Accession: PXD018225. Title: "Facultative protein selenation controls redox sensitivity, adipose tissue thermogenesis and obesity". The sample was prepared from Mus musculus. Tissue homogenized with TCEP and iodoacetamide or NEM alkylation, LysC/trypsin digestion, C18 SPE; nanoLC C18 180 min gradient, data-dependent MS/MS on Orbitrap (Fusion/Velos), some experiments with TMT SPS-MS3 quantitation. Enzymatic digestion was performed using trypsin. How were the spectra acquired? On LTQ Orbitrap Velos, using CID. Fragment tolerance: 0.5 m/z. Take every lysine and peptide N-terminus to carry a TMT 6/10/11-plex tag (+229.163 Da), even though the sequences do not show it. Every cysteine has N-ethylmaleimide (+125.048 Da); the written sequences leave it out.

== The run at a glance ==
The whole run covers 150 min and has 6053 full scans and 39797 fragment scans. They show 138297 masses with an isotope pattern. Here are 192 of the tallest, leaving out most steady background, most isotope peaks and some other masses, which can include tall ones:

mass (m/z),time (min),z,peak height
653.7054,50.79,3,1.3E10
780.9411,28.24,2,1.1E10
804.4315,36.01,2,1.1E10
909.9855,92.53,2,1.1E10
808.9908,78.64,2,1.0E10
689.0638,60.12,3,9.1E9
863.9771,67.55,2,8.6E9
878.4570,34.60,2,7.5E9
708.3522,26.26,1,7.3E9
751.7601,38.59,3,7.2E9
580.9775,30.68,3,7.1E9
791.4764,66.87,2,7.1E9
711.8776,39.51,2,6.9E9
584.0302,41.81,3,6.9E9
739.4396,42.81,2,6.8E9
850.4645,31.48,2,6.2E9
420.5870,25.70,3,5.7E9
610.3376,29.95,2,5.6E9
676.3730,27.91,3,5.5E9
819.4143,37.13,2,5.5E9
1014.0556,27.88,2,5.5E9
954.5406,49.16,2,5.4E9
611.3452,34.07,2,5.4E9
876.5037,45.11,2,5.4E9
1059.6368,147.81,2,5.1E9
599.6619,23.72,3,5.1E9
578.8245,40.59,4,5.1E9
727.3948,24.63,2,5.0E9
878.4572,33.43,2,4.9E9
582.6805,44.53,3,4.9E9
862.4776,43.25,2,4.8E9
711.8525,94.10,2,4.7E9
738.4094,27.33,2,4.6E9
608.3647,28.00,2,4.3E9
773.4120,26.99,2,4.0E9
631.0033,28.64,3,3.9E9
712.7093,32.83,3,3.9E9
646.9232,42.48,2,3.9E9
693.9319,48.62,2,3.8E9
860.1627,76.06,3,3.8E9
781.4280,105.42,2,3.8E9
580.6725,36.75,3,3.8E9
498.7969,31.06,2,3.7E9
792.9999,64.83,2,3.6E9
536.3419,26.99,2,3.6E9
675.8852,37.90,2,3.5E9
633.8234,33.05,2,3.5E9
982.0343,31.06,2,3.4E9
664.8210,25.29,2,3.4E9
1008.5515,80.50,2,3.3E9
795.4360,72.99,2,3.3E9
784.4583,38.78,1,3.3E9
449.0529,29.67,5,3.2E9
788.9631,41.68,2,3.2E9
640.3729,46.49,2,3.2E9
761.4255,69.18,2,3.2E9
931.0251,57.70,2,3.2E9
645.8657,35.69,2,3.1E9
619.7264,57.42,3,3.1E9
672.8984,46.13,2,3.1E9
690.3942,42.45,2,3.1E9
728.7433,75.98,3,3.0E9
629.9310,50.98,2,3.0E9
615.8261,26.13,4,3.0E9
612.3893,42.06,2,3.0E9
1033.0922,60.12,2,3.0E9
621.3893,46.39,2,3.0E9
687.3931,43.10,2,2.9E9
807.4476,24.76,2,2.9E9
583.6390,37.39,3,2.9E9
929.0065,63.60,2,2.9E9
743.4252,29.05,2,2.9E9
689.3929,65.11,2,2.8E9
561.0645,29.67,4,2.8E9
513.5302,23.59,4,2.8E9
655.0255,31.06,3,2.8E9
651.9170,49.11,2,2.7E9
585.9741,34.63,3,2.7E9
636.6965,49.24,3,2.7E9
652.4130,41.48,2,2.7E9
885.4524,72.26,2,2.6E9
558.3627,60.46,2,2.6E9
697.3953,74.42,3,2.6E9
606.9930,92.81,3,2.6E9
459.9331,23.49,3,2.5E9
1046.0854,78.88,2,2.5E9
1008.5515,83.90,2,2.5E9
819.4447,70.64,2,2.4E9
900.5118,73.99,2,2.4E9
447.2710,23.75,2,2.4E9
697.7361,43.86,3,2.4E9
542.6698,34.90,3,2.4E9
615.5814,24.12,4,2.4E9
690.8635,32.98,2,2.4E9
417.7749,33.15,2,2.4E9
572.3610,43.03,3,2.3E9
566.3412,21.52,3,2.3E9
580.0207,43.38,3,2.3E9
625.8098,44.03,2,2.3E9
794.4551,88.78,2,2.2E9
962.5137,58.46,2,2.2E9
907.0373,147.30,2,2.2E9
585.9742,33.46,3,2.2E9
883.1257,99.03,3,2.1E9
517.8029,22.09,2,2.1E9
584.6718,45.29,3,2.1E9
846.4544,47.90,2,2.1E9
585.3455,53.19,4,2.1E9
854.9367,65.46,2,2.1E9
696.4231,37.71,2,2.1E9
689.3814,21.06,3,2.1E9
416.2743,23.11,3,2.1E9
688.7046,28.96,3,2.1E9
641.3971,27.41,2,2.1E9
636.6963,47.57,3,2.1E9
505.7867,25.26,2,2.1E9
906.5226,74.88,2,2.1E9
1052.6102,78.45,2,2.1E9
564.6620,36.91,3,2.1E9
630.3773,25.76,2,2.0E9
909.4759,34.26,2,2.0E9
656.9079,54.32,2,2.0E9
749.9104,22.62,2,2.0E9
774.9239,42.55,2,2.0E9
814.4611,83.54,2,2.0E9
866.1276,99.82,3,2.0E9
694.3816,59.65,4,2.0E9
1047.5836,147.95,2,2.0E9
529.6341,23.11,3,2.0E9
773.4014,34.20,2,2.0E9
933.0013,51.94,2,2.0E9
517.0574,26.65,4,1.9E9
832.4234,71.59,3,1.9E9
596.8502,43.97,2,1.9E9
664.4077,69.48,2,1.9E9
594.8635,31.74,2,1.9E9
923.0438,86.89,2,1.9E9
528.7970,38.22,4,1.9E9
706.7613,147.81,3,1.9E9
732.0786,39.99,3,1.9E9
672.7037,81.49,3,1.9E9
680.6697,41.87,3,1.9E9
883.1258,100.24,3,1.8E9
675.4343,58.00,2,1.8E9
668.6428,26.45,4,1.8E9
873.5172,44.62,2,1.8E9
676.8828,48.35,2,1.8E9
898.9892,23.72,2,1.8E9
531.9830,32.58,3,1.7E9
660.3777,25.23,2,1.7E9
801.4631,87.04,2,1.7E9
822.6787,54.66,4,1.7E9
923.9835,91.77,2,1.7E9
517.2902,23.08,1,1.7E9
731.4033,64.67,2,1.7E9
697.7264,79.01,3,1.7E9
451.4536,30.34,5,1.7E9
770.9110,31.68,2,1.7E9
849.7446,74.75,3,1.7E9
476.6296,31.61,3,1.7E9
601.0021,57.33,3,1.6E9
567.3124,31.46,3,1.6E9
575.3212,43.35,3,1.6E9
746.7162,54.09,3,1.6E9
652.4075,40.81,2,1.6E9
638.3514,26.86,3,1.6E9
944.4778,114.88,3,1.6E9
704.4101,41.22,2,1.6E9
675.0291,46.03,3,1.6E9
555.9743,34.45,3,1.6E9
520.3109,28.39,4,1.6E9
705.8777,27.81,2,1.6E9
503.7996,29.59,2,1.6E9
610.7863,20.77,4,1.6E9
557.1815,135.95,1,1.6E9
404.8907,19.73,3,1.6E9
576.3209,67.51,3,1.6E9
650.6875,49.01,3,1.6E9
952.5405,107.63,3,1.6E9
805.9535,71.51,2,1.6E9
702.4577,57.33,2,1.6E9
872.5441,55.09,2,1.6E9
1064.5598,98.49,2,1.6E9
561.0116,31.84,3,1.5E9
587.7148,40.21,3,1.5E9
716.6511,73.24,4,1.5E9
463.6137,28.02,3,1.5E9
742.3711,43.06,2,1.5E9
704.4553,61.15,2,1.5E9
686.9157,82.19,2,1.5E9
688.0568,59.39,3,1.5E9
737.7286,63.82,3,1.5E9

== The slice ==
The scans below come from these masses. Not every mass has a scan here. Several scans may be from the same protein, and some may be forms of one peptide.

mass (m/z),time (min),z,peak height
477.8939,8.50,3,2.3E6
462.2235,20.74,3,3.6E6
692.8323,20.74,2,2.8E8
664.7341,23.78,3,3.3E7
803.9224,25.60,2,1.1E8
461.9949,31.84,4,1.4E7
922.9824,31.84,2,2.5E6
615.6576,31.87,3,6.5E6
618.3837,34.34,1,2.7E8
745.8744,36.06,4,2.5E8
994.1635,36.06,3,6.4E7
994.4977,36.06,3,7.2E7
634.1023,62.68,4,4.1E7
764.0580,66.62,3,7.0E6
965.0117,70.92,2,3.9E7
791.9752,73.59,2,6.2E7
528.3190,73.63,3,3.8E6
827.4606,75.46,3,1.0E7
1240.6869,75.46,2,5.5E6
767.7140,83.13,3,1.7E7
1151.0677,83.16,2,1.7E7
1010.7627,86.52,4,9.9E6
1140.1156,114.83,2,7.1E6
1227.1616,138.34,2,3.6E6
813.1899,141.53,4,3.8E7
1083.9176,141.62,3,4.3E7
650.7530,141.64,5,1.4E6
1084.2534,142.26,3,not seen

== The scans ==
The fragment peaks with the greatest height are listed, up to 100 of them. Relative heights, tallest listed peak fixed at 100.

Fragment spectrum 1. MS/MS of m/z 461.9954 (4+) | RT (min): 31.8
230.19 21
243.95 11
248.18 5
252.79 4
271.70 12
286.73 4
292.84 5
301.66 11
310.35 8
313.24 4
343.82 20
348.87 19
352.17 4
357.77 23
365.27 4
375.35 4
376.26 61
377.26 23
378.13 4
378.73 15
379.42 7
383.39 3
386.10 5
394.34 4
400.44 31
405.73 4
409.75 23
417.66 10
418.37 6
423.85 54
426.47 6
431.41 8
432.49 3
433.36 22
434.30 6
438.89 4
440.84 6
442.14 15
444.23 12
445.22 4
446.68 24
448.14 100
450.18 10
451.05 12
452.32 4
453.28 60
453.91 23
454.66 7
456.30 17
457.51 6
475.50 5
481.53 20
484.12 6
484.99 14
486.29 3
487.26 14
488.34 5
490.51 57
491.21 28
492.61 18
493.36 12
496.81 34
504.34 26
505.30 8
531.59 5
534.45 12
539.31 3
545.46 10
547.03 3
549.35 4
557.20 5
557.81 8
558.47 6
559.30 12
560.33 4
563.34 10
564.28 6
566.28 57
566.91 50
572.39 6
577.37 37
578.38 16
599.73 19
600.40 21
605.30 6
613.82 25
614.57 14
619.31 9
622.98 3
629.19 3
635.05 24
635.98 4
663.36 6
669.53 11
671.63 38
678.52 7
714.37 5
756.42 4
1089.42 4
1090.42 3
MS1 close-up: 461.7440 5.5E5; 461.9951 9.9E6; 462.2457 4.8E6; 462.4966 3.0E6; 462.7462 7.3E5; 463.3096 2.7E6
Assigned peaks:
m/z 357.77: b4++
m/z 376.26: y1
m/z 378.73: y4++
m/z 423.85: y7+++
m/z 431.41: b5++
m/z 448.14: b8+++
m/z 486.29: y2-H2O
m/z 492.61: y5++
m/z 504.34: y2
m/z 505.30: y2 iso1
m/z 545.46: b6++
m/z 549.35: a3
m/z 559.30: b3-H2O
m/z 560.33: b3-H2O iso1
m/z 566.28: y6++
m/z 577.37: b3
m/z 578.38: b3 iso1
m/z 613.82: b7++
m/z 619.31: y3
m/z 635.05: y7++
m/z 671.63: b8++
m/z 678.52: y8++
m/z 714.37: b4
m/z 756.42: y4
Top hit: FLSHFCHDQK
Reliability: 0.99
Protein: Probable leucine--tRNA ligase, mitochondrial (Lars2, Q8VDC0)

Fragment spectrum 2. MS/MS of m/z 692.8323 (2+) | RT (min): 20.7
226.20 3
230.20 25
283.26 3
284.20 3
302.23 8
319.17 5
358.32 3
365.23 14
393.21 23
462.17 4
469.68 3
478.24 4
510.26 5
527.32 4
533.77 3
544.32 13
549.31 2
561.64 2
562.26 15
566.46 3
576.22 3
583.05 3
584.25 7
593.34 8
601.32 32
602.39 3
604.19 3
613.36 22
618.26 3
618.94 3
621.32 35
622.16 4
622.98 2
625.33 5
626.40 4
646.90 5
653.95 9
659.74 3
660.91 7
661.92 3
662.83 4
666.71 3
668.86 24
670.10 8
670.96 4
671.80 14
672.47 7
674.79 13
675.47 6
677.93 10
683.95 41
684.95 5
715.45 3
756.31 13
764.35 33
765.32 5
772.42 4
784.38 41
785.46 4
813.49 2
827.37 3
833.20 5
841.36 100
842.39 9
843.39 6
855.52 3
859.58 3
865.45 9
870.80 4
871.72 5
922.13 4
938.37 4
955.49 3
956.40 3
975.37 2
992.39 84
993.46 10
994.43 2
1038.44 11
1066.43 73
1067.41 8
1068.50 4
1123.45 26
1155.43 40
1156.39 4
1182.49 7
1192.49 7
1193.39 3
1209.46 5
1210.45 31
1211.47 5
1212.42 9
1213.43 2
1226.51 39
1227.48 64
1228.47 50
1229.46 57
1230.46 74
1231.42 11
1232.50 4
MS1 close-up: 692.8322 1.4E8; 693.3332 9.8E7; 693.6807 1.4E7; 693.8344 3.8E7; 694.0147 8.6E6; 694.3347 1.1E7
Assigned peaks:
m/z 319.17: y3
m/z 365.23: a1
m/z 393.21: b1
m/z 527.32: y5-NH3
m/z 544.32: y5
m/z 584.25: y6-NH3
m/z 593.34: a2
m/z 601.32: y6
m/z 602.39: y6 iso1
m/z 621.32: b2
m/z 622.16: b2 iso1
m/z 683.95: precursor-H2O++
m/z 756.31: a3
m/z 764.35: y7
m/z 765.32: y7 iso1
m/z 784.38: b3
m/z 785.46: b3 iso1
m/z 841.36: b4
m/z 842.39: b4 iso1
m/z 938.37: b5
m/z 975.37: y8-NH3
m/z 992.39: y8
m/z 993.46: y8 iso1
m/z 1038.44: a6
m/z 1066.43: b6
m/z 1067.41: b6 iso1
m/z 1123.45: b7
m/z 1182.49: a8
m/z 1192.49: b8-H2O
m/z 1210.45: b8
m/z 1211.47: b8 iso1
Top hit: YCYGPQGSR
Reliability: 0.99
Protein: a variant or close relative of Peptidyl-prolyl cis-trans isomerase FKBP8 (Fkbp8, O35465)

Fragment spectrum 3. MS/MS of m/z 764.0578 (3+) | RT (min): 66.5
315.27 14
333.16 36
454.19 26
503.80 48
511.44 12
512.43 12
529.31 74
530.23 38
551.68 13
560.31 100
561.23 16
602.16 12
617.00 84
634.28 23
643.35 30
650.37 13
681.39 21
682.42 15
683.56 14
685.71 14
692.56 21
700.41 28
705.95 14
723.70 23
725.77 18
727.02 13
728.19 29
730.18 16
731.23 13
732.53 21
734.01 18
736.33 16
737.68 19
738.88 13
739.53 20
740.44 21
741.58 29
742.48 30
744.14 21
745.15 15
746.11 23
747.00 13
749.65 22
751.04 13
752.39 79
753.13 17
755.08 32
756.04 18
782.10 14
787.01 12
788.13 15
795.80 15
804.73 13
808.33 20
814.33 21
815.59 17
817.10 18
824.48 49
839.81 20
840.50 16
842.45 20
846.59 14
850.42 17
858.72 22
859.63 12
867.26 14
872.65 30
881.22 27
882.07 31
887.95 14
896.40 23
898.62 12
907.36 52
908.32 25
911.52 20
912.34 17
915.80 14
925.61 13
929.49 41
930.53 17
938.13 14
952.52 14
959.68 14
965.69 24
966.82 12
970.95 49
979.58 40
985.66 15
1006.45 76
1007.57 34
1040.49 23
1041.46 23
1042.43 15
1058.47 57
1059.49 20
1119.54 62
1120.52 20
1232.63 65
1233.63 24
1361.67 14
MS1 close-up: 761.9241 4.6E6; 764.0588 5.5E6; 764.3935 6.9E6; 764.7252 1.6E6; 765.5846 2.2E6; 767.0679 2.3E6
Assigned peaks:
m/z 333.16: y3
m/z 529.31: y5
m/z 617.00: b9++
m/z 643.35: y6
m/z 681.39: b10++
m/z 692.56: y13++
m/z 700.41: y7
m/z 795.80: b12++
m/z 808.33: b5
m/z 814.33: y8
m/z 824.48: b13++
m/z 907.36: b6
m/z 908.32: b6 iso1
m/z 929.49: y9
m/z 930.53: y9 iso1
m/z 979.58: b16++
m/z 1006.45: b7
m/z 1007.57: b7 iso1
m/z 1058.47: y10 or b18++
m/z 1119.54: b8
m/z 1120.52: b8 iso1
m/z 1232.63: b9
m/z 1233.63: b9 iso1
m/z 1361.67: b10
Top hit: FDSNN(+0.98)VVLIEDNGNPVGTR
Reliability: 0.50
Next best: FDSN(+0.98)NVVLIEDNGNPVGTR - 0.45
Protein: Large ribosomal subunit protein uL14m (Mrpl14, Q9D1I6)

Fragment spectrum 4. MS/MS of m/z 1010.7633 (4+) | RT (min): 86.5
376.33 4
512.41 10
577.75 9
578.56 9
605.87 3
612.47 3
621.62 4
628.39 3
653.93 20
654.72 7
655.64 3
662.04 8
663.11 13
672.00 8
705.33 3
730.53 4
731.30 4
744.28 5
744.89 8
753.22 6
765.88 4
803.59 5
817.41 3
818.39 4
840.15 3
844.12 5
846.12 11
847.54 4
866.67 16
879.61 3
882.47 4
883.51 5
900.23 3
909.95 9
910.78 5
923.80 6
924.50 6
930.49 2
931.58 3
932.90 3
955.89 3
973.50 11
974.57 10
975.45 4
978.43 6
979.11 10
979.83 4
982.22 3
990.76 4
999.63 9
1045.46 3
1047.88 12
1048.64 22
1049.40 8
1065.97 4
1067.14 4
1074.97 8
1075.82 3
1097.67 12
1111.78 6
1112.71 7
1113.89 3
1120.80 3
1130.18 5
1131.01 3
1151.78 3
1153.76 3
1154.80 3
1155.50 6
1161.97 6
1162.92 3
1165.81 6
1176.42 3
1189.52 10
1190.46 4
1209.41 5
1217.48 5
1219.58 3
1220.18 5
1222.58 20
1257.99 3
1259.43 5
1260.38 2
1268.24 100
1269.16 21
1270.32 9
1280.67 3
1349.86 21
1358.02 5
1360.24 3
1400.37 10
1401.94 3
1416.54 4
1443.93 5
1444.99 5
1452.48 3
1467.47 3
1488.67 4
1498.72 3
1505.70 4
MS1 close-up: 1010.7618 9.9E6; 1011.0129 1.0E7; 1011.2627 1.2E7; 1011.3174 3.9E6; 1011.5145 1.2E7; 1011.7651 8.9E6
Assigned peaks:
m/z 376.33: y1
m/z 512.41: b7++
m/z 577.75: b8++
m/z 628.39: b4
m/z 846.12: y18+++
m/z 866.67: y11++
m/z 909.95: y12++
m/z 973.50: b15++
m/z 1047.88: y14++
m/z 1097.67: y15++
m/z 1268.24: y18++
m/z 1349.86: y19++
m/z 1400.37: y20++
m/z 1505.70: b11
Top hit: EGVLHEEMSTYPDEVFESPSEAALKDWEK
Reliability: 0.99
Protein: Inactive rhomboid protein 1 (Rhbdf1, Q6PIX5)

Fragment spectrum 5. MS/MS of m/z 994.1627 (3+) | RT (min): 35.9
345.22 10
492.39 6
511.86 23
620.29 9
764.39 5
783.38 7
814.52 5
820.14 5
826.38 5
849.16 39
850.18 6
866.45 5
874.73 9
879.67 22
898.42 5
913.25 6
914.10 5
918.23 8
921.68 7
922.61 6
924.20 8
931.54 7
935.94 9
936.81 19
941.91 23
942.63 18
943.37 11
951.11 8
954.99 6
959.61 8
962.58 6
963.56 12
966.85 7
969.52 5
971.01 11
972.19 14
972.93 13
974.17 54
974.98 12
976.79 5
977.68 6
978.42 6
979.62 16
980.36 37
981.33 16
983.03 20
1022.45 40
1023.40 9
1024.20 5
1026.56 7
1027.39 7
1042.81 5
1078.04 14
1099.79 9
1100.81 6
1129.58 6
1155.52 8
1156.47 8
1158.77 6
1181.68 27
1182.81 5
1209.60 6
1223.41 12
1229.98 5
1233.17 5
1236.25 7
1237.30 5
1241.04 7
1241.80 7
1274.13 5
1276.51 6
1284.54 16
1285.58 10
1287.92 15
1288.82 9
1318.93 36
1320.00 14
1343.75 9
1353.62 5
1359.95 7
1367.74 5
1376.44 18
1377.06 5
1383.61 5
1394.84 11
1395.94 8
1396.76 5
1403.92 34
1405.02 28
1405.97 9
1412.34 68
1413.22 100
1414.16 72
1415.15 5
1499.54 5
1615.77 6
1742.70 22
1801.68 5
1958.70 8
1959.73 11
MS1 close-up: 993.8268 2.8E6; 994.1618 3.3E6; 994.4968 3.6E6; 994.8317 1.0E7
Assigned peaks:
m/z 345.22: b1
m/z 492.39: b2
m/z 511.86: y6++
m/z 620.29: b3
m/z 849.16: y10++
m/z 879.67: y17+++
m/z 971.01: b12-H2O++
m/z 980.36: b12++
m/z 1022.45: y6
m/z 1023.40: y6 iso1
m/z 1026.56: b6
m/z 1042.81: y13++
m/z 1099.79: y14++
m/z 1155.52: b7
m/z 1158.77: b13++
m/z 1223.41: b14++
m/z 1284.54: b8
m/z 1285.58: b8 iso1
m/z 1287.92: b15++
m/z 1318.93: y17++
m/z 1394.84: b17-H2O++
m/z 1403.92: b17++
m/z 1958.70: b12
m/z 1959.73: b12 iso1
Top hit: DFQYNEEEMKADKEEMTR
Reliability: 0.99
Protein: V-type proton ATPase subunit C 1 (Atp6v1c1, Q9Z1G3)

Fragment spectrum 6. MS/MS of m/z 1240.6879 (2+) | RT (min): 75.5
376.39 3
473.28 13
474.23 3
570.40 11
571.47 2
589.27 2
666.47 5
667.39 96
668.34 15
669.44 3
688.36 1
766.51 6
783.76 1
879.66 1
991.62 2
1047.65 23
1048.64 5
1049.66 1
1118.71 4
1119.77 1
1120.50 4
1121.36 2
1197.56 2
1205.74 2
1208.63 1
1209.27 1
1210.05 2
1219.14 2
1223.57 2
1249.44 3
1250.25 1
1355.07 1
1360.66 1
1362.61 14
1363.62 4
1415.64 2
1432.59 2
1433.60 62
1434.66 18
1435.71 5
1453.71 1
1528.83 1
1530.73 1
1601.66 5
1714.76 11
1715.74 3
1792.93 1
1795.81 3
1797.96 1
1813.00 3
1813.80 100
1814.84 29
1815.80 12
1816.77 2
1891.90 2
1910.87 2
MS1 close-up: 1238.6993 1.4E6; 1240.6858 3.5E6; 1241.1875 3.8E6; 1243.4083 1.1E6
Assigned peaks:
m/z 376.39: y1
m/z 473.28: y2
m/z 474.23: b2
m/z 570.40: y3
m/z 571.47: y3 iso1
m/z 589.27: b3
m/z 667.39: y4
m/z 668.34: y4 iso1
m/z 766.51: y5
m/z 1047.65: y8
m/z 1048.64: y8 iso1
m/z 1118.71: y9
m/z 1119.77: y9 iso1
m/z 1120.50: b8
m/z 1121.36: b8 iso1
m/z 1249.44: b9
m/z 1250.25: b9 iso1
m/z 1362.61: b10
m/z 1363.62: b10 iso1
m/z 1415.64: b11-H2O
m/z 1433.60: b11
m/z 1434.66: b11 iso1
m/z 1530.73: b12
m/z 1601.66: b13
m/z 1714.76: b14
m/z 1715.74: b14 iso1
m/z 1795.81: b15-H2O
m/z 1813.80: b15
m/z 1814.84: b15 iso1
Top hit: EDDVTTTEELAPALVPPPK
Reliability: 0.99
Protein: Adiponectin (Adipoq, Q60994)

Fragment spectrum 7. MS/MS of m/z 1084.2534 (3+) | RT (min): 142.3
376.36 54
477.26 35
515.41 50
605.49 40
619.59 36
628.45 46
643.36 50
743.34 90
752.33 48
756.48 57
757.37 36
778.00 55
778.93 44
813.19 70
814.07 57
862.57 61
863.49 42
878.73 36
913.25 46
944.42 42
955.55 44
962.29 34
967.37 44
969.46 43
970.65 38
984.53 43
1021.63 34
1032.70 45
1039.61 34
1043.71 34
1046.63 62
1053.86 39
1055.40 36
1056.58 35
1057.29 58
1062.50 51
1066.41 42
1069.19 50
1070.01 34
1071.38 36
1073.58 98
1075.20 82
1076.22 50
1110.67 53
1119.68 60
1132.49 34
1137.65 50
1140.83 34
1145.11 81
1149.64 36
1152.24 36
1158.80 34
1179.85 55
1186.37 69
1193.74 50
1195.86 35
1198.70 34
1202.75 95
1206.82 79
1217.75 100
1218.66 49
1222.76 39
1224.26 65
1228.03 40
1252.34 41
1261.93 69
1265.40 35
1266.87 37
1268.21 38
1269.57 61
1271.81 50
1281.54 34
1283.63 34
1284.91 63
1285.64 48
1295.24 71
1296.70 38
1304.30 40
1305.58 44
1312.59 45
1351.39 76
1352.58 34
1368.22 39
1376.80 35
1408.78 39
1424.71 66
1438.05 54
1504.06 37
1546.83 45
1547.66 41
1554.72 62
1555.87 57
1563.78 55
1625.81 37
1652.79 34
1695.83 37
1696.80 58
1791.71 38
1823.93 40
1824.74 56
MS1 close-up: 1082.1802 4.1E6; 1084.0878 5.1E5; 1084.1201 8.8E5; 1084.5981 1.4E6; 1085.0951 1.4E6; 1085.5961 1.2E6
Assigned peaks: none
Top hit: unknown

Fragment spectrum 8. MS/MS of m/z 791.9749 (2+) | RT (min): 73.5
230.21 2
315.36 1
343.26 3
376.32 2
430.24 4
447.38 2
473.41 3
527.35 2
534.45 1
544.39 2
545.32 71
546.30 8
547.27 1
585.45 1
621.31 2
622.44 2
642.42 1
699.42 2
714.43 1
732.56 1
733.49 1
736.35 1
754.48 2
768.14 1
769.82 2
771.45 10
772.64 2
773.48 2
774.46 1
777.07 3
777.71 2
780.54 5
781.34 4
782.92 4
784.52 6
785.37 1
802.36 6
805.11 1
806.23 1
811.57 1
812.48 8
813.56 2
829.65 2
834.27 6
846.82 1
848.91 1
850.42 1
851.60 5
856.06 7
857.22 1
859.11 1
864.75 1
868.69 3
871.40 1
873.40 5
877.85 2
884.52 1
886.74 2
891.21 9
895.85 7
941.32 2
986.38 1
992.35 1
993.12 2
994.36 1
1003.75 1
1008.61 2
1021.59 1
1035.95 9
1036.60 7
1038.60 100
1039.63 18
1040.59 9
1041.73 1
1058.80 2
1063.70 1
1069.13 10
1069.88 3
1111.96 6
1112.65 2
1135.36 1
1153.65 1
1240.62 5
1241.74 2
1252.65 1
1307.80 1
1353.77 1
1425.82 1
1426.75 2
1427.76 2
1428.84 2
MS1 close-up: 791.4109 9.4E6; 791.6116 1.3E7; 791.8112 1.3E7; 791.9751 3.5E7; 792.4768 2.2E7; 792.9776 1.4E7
Assigned peaks:
m/z 343.26: b1
m/z 430.24: b2
m/z 527.35: b3-H2O
m/z 545.32: b3
m/z 546.30: b3 iso1
m/z 699.42: b5
m/z 754.48: y7-NH3
m/z 771.45: y7
m/z 772.64: y7 iso1
m/z 782.92: precursor-H2O++
m/z 784.52: a6
m/z 812.48: b6
m/z 813.56: b6 iso1
m/z 1038.60: y10
m/z 1039.63: y10 iso1
m/z 1240.62: y12
m/z 1241.74: y12 iso1
Top hit: LSDPGIPVSVLTR
Reliability: 0.99
Protein: Tyrosine-protein kinase JAK1 (Jak1, P52332)

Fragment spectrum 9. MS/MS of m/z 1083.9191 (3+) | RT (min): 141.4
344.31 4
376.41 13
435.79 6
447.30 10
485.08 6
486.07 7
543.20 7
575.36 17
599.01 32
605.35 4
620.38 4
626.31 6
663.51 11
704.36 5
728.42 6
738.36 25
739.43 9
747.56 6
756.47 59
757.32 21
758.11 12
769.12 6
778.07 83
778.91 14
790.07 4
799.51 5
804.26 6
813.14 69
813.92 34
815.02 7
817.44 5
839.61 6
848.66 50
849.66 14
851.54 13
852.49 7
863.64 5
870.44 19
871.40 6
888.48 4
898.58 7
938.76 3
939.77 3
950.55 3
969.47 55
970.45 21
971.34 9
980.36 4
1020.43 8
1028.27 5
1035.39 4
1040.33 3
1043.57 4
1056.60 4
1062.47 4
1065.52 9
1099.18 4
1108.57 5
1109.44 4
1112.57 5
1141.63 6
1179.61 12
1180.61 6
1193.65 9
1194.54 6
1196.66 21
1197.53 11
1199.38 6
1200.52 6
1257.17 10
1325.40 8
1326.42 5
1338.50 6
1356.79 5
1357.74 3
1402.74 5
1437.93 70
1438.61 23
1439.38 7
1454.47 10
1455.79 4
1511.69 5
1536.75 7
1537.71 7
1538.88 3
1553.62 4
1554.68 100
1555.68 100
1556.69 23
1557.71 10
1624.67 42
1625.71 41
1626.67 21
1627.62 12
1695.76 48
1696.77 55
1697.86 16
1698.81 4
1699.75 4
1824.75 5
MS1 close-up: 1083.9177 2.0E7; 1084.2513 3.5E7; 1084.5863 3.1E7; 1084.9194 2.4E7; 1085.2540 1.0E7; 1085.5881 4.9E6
Assigned peaks:
m/z 344.31: b1
m/z 376.41: y1
m/z 447.30: y2
m/z 575.36: y3
m/z 599.01: b9++
m/z 626.31: b4
m/z 663.51: b10++
m/z 738.36: y4
m/z 739.43: y4 iso1
m/z 756.47: b12++
m/z 778.07: y11++
m/z 813.14: b13++
m/z 848.66: b14++
m/z 851.54: y5
m/z 870.44: b6
m/z 871.40: b6 iso1
m/z 898.58: y14++
m/z 950.55: y6
m/z 969.47: b7
m/z 970.45: b7 iso1
m/z 1020.43: b17-H2O++ or b17-NH3++
m/z 1065.52: y7
m/z 1179.61: b9-NH3
m/z 1180.61: b9-NH3 iso1
m/z 1193.65: y8
m/z 1194.54: y8 iso1
m/z 1196.66: b9
m/z 1197.53: b9 iso1
m/z 1356.79: y9
m/z 1357.74: y9 iso1
m/z 1437.93: b24++
m/z 1511.69: b12
m/z 1536.75: y11-H2O
m/z 1537.71: y11-NH3
m/z 1538.88: y11-NH3 iso1
m/z 1554.68: y11
m/z 1555.68: y11 iso1
m/z 1624.67: b13
m/z 1695.76: b14
m/z 1696.77: b14 iso1
Top hit: NPNAMLVNLEEGLAPTYQDVLYQAK
Reliability: 0.99
Protein: Ras GTPase-activating-like protein IQGAP1 (Iqgap1, Q9JKF1)

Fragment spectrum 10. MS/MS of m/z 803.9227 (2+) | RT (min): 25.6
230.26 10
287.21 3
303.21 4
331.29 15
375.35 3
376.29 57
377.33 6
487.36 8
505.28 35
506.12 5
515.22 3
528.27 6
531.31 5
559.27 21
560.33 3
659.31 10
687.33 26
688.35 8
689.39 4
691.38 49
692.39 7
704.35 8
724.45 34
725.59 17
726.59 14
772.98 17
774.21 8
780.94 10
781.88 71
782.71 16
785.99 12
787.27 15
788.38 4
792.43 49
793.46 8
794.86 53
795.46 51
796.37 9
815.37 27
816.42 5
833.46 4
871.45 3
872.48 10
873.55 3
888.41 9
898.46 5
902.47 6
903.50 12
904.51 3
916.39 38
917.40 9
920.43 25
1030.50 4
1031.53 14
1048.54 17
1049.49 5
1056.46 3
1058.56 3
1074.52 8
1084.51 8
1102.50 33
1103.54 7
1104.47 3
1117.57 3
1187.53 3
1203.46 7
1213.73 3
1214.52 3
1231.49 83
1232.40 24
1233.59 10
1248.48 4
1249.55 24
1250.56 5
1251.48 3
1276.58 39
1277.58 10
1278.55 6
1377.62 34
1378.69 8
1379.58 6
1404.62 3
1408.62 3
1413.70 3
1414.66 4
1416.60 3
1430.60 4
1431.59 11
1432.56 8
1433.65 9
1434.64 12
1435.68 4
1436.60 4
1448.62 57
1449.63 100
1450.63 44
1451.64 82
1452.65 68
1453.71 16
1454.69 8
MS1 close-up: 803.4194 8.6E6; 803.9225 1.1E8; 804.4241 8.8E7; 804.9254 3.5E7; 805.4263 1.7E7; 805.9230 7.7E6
Assigned peaks:
m/z 303.21: a1
m/z 331.29: b1
m/z 376.29: y1
m/z 377.33: y1 iso1
m/z 487.36: y2-H2O
m/z 505.28: y2
m/z 506.12: y2 iso1
m/z 531.31: a2
m/z 559.27: b2
m/z 560.33: b2 iso1
m/z 659.31: a3
m/z 687.33: b3
m/z 688.35: b3 iso1
m/z 691.38: y3
m/z 692.39: y3 iso1
m/z 792.43: y4
m/z 793.46: y4 iso1
m/z 794.86: precursor-H2O++
m/z 815.37: b4
m/z 816.42: b4 iso1
m/z 888.41: a5
m/z 898.46: b5-H2O
m/z 902.47: y5-H2O
m/z 903.50: y5-NH3
m/z 904.51: y5-NH3 iso1
m/z 916.39: b5
m/z 917.40: b5 iso1
m/z 920.43: y5
m/z 1030.50: y6-H2O
m/z 1031.53: y6-NH3
m/z 1048.54: y6
m/z 1049.49: y6 iso1
m/z 1074.52: a6
m/z 1084.51: b6-H2O
m/z 1102.50: b6
m/z 1103.54: b6 iso1
m/z 1231.49: b7
m/z 1232.40: b7 iso1
m/z 1276.58: y7
m/z 1277.58: y7 iso1
Top hit: TCQQTWEK
Reliability: 0.99
Protein: V-type proton ATPase subunit C 1 (Atp6v1c1, Q9Z1G3)

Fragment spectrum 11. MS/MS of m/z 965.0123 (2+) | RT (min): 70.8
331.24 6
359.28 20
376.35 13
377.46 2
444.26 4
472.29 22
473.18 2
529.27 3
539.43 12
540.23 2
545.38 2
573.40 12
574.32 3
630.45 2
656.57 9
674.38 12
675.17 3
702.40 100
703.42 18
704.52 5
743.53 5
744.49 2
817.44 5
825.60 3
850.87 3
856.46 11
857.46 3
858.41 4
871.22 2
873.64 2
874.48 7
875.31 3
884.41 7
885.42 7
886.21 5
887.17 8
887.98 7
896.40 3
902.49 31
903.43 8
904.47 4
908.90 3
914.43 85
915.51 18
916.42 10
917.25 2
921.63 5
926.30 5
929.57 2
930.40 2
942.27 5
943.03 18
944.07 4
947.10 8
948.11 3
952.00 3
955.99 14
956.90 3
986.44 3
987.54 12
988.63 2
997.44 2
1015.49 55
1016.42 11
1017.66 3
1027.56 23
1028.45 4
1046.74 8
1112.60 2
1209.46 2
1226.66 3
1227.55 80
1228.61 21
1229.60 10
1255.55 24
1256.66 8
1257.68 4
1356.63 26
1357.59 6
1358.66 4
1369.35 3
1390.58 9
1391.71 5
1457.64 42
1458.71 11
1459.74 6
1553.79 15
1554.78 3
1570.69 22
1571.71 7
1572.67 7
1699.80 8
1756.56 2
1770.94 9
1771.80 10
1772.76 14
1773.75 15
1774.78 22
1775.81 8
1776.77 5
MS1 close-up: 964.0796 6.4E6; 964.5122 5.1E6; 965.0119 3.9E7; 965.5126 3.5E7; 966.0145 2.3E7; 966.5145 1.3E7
Assigned peaks:
m/z 331.24: a1
m/z 359.28: b1
m/z 376.35: y1
m/z 377.46: y1 iso1
m/z 444.26: a2
m/z 472.29: b2
m/z 473.18: b2 iso1
m/z 539.43: y2
m/z 540.23: y2 iso1
m/z 545.38: a3
m/z 573.40: b3
m/z 574.32: b3 iso1
m/z 656.57: b4-H2O
m/z 674.38: b4
m/z 702.40: y3
m/z 703.42: y3 iso1
m/z 817.44: y4
m/z 874.48: a5
m/z 884.41: b5-H2O
m/z 896.40: y5-H2O
m/z 902.49: b5
m/z 903.43: b5 iso1
m/z 914.43: y5
m/z 915.51: y5 iso1
m/z 955.99: precursor-H2O++
m/z 987.54: a6
m/z 997.44: b6-H2O
m/z 1015.49: b6
m/z 1016.42: b6 iso1
m/z 1027.56: y6
m/z 1028.45: y6 iso1
m/z 1112.60: b7
m/z 1209.46: b8-H2O
m/z 1227.55: b8
m/z 1228.61: b8 iso1
m/z 1255.55: y7
m/z 1256.66: y7 iso1
m/z 1356.63: y8
m/z 1357.59: y8 iso1
m/z 1390.58: b9
m/z 1391.71: b9 iso1
m/z 1457.64: y9
m/z 1458.71: y9 iso1
m/z 1553.79: b10
m/z 1554.78: b10 iso1
m/z 1570.69: y10
m/z 1571.71: y10 iso1
Top hit: EITTCLPDYYK
Reliability: 0.99
Protein: Probable leucine--tRNA ligase, mitochondrial (Lars2, Q8VDC0)

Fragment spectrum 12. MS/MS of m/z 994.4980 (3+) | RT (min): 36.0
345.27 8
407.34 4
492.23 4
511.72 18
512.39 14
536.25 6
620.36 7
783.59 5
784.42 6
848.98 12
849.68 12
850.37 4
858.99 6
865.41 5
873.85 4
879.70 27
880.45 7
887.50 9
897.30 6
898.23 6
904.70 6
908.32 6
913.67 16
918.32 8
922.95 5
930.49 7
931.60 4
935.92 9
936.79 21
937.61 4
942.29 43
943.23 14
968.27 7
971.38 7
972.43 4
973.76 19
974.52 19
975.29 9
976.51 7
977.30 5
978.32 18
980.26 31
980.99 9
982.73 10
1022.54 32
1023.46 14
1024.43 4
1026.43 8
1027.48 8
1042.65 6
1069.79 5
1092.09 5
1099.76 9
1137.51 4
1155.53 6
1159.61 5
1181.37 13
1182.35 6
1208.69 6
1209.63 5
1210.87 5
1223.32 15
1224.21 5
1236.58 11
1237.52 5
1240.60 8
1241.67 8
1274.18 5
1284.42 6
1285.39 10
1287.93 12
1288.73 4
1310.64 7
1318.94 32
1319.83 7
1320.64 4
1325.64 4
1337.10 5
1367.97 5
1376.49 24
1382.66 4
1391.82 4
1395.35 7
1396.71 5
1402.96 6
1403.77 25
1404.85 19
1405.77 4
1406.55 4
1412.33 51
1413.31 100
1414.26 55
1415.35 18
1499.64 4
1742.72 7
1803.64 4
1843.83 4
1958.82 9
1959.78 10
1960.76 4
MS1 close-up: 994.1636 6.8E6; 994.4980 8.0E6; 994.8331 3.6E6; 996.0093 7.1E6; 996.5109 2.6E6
Assigned peaks:
m/z 345.27: b1
m/z 407.34: y3
m/z 492.23: b2
m/z 511.72: y6++
m/z 536.25: y4
m/z 620.36: b3
m/z 848.98: y10++
m/z 879.70: y17+++
m/z 897.30: b5
m/z 913.67: y11++ or b11-H2O++
m/z 978.32: y12++
m/z 980.26: b12++
m/z 1022.54: y6
m/z 1023.46: y6 iso1
m/z 1026.43: b6
m/z 1042.65: y13++
m/z 1099.76: y14++
m/z 1155.53: b7
m/z 1181.37: y15++
m/z 1208.69: y8
m/z 1209.63: y8 iso1
m/z 1223.32: b14++
m/z 1236.58: y16-NH3++ or y16-H2O++
m/z 1284.42: b8
m/z 1287.93: b15++
m/z 1318.94: y17++
m/z 1403.77: b17++
m/z 1843.83: b11
m/z 1958.82: b12
m/z 1959.78: b12 iso1
Top hit: DFQYNEEEMKADKEEMTR isolated at M+1
Reliability: 0.99
Protein: V-type proton ATPase subunit C 1 (Atp6v1c1, Q9Z1G3)

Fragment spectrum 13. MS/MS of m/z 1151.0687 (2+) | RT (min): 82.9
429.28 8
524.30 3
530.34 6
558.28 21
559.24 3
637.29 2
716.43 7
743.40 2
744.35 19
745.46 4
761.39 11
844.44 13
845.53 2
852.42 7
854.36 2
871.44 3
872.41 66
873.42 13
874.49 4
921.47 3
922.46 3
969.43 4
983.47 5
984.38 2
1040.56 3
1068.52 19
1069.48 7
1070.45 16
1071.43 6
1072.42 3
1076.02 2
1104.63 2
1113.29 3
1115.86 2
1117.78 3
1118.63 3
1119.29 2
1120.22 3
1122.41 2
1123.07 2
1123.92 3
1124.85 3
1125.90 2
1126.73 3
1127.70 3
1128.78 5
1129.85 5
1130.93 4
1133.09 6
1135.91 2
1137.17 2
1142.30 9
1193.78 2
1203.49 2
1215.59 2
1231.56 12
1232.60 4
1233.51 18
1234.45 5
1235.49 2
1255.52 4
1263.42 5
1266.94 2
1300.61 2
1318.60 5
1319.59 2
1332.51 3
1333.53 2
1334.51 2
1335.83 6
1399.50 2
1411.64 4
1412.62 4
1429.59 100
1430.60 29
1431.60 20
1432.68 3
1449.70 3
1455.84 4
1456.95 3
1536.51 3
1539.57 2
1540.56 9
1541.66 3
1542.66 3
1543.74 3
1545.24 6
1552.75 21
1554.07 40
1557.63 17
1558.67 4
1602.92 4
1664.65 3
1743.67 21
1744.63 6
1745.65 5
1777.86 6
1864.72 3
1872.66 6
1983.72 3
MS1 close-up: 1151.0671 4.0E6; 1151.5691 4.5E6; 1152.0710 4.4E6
Assigned peaks:
m/z 429.28: b2
m/z 524.30: y4
m/z 530.34: a3
m/z 558.28: b3
m/z 559.24: b3 iso1
m/z 637.29: y5
m/z 716.43: a4
m/z 744.35: b4
m/z 745.46: b4 iso1
m/z 844.44: a5
m/z 852.42: y7
m/z 854.36: b5-H2O
m/z 872.41: b5
m/z 873.42: b5 iso1
m/z 969.43: b6
m/z 983.47: y8
m/z 984.38: y8 iso1
m/z 1040.56: a7
m/z 1068.52: b7
m/z 1069.48: b7 iso1
m/z 1070.45: y9
m/z 1071.43: y9 iso1
m/z 1142.30: precursor-H2O++
m/z 1215.59: y10-H2O
m/z 1231.56: b8
m/z 1232.60: b8 iso1
m/z 1233.51: y10
m/z 1234.45: y10 iso1
m/z 1300.61: b9-H2O
m/z 1318.60: b9
m/z 1319.59: b9 iso1
m/z 1332.51: y11
m/z 1333.53: y11 iso1
m/z 1411.64: y12-H2O
m/z 1429.59: y12
m/z 1430.60: y12 iso1
m/z 1449.70: b10
m/z 1557.63: y13
m/z 1558.67: y13 iso1
m/z 1664.65: b12
m/z 1743.67: y14
m/z 1744.63: y14 iso1
m/z 1777.86: b13
m/z 1864.72: b14
Top hit: AQEWQPVYSMSQLSFDR
Reliability: 0.99
Protein: Tyrosine-protein kinase JAK1 (Jak1, P52332)

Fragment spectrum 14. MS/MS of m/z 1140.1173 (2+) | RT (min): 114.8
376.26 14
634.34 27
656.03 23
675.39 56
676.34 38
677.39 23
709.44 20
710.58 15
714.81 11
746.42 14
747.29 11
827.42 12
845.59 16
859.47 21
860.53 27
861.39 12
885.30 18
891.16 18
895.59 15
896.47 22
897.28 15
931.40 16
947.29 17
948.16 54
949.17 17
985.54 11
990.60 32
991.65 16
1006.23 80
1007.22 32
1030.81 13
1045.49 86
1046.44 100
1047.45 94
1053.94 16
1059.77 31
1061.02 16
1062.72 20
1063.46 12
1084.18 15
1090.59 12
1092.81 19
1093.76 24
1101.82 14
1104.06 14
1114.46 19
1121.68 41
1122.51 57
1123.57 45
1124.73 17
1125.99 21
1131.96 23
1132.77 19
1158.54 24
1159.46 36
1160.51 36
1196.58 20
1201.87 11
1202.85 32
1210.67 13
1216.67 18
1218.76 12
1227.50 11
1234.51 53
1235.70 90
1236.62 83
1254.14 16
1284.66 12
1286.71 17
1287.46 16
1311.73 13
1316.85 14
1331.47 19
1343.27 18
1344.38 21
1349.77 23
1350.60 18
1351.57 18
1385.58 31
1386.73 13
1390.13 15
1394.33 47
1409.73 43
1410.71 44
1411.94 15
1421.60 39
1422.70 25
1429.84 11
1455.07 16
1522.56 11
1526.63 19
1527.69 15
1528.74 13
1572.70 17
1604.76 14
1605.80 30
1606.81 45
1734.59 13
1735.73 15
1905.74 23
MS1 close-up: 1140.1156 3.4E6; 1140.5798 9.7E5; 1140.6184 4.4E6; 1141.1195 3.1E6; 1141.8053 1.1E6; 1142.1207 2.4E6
Assigned peaks:
m/z 376.26: y1
m/z 675.39: b4
m/z 709.44: y4
m/z 746.42: b5
m/z 859.47: b6
m/z 860.53: y13++
m/z 895.59: y5
m/z 1045.49: b8
m/z 1121.68: y7
m/z 1158.54: b9
m/z 1216.67: y8-H2O
m/z 1234.51: y8
m/z 1349.77: y9
m/z 1350.60: y9 iso1
m/z 1604.76: y12
Top hit: AMQDALADLPEWYGIK
Reliability: 0.99
Protein: Probable leucine--tRNA ligase, mitochondrial (Lars2, Q8VDC0)

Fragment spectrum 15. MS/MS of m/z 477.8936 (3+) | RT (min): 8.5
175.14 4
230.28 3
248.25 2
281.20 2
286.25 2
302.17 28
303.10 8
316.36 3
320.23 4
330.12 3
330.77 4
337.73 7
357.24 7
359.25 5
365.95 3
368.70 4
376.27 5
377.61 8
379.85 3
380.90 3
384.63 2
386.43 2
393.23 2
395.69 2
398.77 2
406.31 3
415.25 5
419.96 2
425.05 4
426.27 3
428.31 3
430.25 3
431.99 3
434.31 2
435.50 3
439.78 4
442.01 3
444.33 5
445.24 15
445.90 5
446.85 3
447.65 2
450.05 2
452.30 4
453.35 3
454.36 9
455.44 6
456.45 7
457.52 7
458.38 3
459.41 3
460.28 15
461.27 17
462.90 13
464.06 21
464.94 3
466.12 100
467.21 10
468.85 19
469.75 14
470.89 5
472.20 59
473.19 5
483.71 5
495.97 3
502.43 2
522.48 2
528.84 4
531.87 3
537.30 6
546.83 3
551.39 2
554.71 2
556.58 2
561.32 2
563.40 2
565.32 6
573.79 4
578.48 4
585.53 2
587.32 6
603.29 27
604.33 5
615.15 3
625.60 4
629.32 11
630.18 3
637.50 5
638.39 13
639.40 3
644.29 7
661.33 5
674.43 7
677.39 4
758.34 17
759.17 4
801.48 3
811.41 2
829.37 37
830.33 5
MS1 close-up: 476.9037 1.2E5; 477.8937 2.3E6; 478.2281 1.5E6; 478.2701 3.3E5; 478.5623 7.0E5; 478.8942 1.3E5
Assigned peaks:
m/z 175.14: y1
m/z 302.17: y4++
m/z 359.25: b1
m/z 466.12: y3
m/z 467.21: y3 iso1
m/z 472.20: precursor-H2O+++
m/z 587.32: b2
m/z 603.29: y4
m/z 604.33: y4 iso1
m/z 629.32: b8++
m/z 644.29: b3
m/z 674.43: y5
m/z 758.34: b4
m/z 759.17: b4 iso1
m/z 829.37: b5
m/z 830.33: b5 iso1
Top hit: ECGNAHYQR
Reliability: 0.99
Protein: Peptidyl-prolyl cis-trans isomerase FKBP8 (Fkbp8, O35465)

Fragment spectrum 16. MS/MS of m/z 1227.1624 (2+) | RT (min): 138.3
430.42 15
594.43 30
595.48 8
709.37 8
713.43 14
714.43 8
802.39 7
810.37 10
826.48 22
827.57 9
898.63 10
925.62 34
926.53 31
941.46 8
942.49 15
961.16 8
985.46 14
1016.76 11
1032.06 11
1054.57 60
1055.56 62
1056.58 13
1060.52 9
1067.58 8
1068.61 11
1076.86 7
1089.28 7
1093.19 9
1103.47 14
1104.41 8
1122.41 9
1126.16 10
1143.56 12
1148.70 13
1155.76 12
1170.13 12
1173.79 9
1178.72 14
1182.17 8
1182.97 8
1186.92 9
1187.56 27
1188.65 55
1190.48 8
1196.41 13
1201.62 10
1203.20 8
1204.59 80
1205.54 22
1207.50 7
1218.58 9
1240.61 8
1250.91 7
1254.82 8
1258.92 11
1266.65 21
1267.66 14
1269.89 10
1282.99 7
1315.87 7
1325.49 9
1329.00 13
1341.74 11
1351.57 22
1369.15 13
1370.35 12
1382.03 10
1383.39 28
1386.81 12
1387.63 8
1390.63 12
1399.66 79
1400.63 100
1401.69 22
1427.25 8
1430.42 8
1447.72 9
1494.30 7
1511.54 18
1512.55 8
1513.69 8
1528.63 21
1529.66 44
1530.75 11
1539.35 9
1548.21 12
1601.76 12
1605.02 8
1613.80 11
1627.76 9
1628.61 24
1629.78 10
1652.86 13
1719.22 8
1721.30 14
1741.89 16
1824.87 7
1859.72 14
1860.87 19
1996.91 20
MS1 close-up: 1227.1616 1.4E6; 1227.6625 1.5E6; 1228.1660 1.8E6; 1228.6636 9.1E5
Assigned peaks:
m/z 594.43: y3
m/z 595.48: y3 iso1
m/z 709.37: y4
m/z 713.43: b5
m/z 714.43: b5 iso1
m/z 810.37: y5
m/z 826.48: b6
m/z 827.57: b6 iso1
m/z 925.62: b7
m/z 941.46: y6
m/z 1054.57: b8
m/z 1187.56: y8
m/z 1266.65: b10
m/z 1267.66: b10 iso1
m/z 1399.66: y10
m/z 1528.63: y11
m/z 1627.76: y12
Top hit: SLPAS(+27.99)LVEPDFVMTDFAK
Reliability: 0.65
Next best: S(+27.99)LPASLVEPDFVMTDFAK - 0.25
Protein: Ubiquitin-like modifier-activating enzyme 1 (Uba1, Q02053)

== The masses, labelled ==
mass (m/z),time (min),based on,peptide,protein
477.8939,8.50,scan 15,ECGNAHYQR,Fkbp8
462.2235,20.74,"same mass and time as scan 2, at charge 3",YCYGPQGSR,a variant or close relative of Fkbp8
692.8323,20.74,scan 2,YCYGPQGSR,a variant or close relative of Fkbp8
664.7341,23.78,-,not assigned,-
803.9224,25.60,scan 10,TCQQTWEK,Atp6v1c1
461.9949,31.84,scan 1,FLSHFCHDQK,Lars2
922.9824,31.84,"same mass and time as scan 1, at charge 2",FLSHFCHDQK,Lars2
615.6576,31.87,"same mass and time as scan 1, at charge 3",FLSHFCHDQK,Lars2
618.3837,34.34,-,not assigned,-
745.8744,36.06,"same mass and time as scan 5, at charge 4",DFQYNEEEMKADKEEMTR,Atp6v1c1
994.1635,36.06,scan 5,DFQYNEEEMKADKEEMTR,Atp6v1c1
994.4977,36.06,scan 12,DFQYNEEEMKADKEEMTR isolated at M+1,Atp6v1c1
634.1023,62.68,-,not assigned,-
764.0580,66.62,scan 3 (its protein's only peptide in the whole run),FDSNN(+0.98)VVLIEDNGNPVGTR (site uncertain),Mrpl14 (rests on one peptide)
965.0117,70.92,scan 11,EITTCLPDYYK,Lars2
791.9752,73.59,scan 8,LSDPGIPVSVLTR,Jak1
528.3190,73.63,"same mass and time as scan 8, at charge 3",LSDPGIPVSVLTR,Jak1
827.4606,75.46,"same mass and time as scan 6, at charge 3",EDDVTTTEELAPALVPPPK,Adipoq
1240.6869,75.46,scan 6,EDDVTTTEELAPALVPPPK,Adipoq
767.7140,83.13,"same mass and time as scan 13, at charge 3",AQEWQPVYSMSQLSFDR,Jak1
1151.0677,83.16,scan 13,AQEWQPVYSMSQLSFDR,Jak1
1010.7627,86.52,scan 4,EGVLHEEMSTYPDEVFESPSEAALKDWEK,Rhbdf1
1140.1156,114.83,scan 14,AMQDALADLPEWYGIK,Lars2
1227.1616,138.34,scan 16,SLPAS(+27.99)LVEPDFVMTDFAK (site uncertain),Uba1
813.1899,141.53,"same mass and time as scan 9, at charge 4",NPNAMLVNLEEGLAPTYQDVLYQAK,Iqgap1
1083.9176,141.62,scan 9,NPNAMLVNLEEGLAPTYQDVLYQAK,Iqgap1
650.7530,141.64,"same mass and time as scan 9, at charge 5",NPNAMLVNLEEGLAPTYQDVLYQAK,Iqgap1
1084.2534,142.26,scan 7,not assigned,-

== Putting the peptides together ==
- Scans 1, 11 and 14: 3 peptides of Probable leucine--tRNA ligase, mitochondrial (Lars2, Q8VDC0). These scans cover residues 172-182, 250-265 and 572-581 of its 902 residues.
- Scans 2 and 15: 2 peptides of Peptidyl-prolyl cis-trans isomerase FKBP8 (Fkbp8, O35465) or of its close relatives.
- Scans 5, 10 and 12: 2 peptides of V-type proton ATPase subunit C 1 (Atp6v1c1, Q9Z1G3). These scans cover residues 14-21 and 250-267 of its 382 residues.
- Scans 8 and 13: 2 peptides of Tyrosine-protein kinase JAK1 (Jak1, P52332). These scans cover residues 560-576 and 736-748 of its 1153 residues.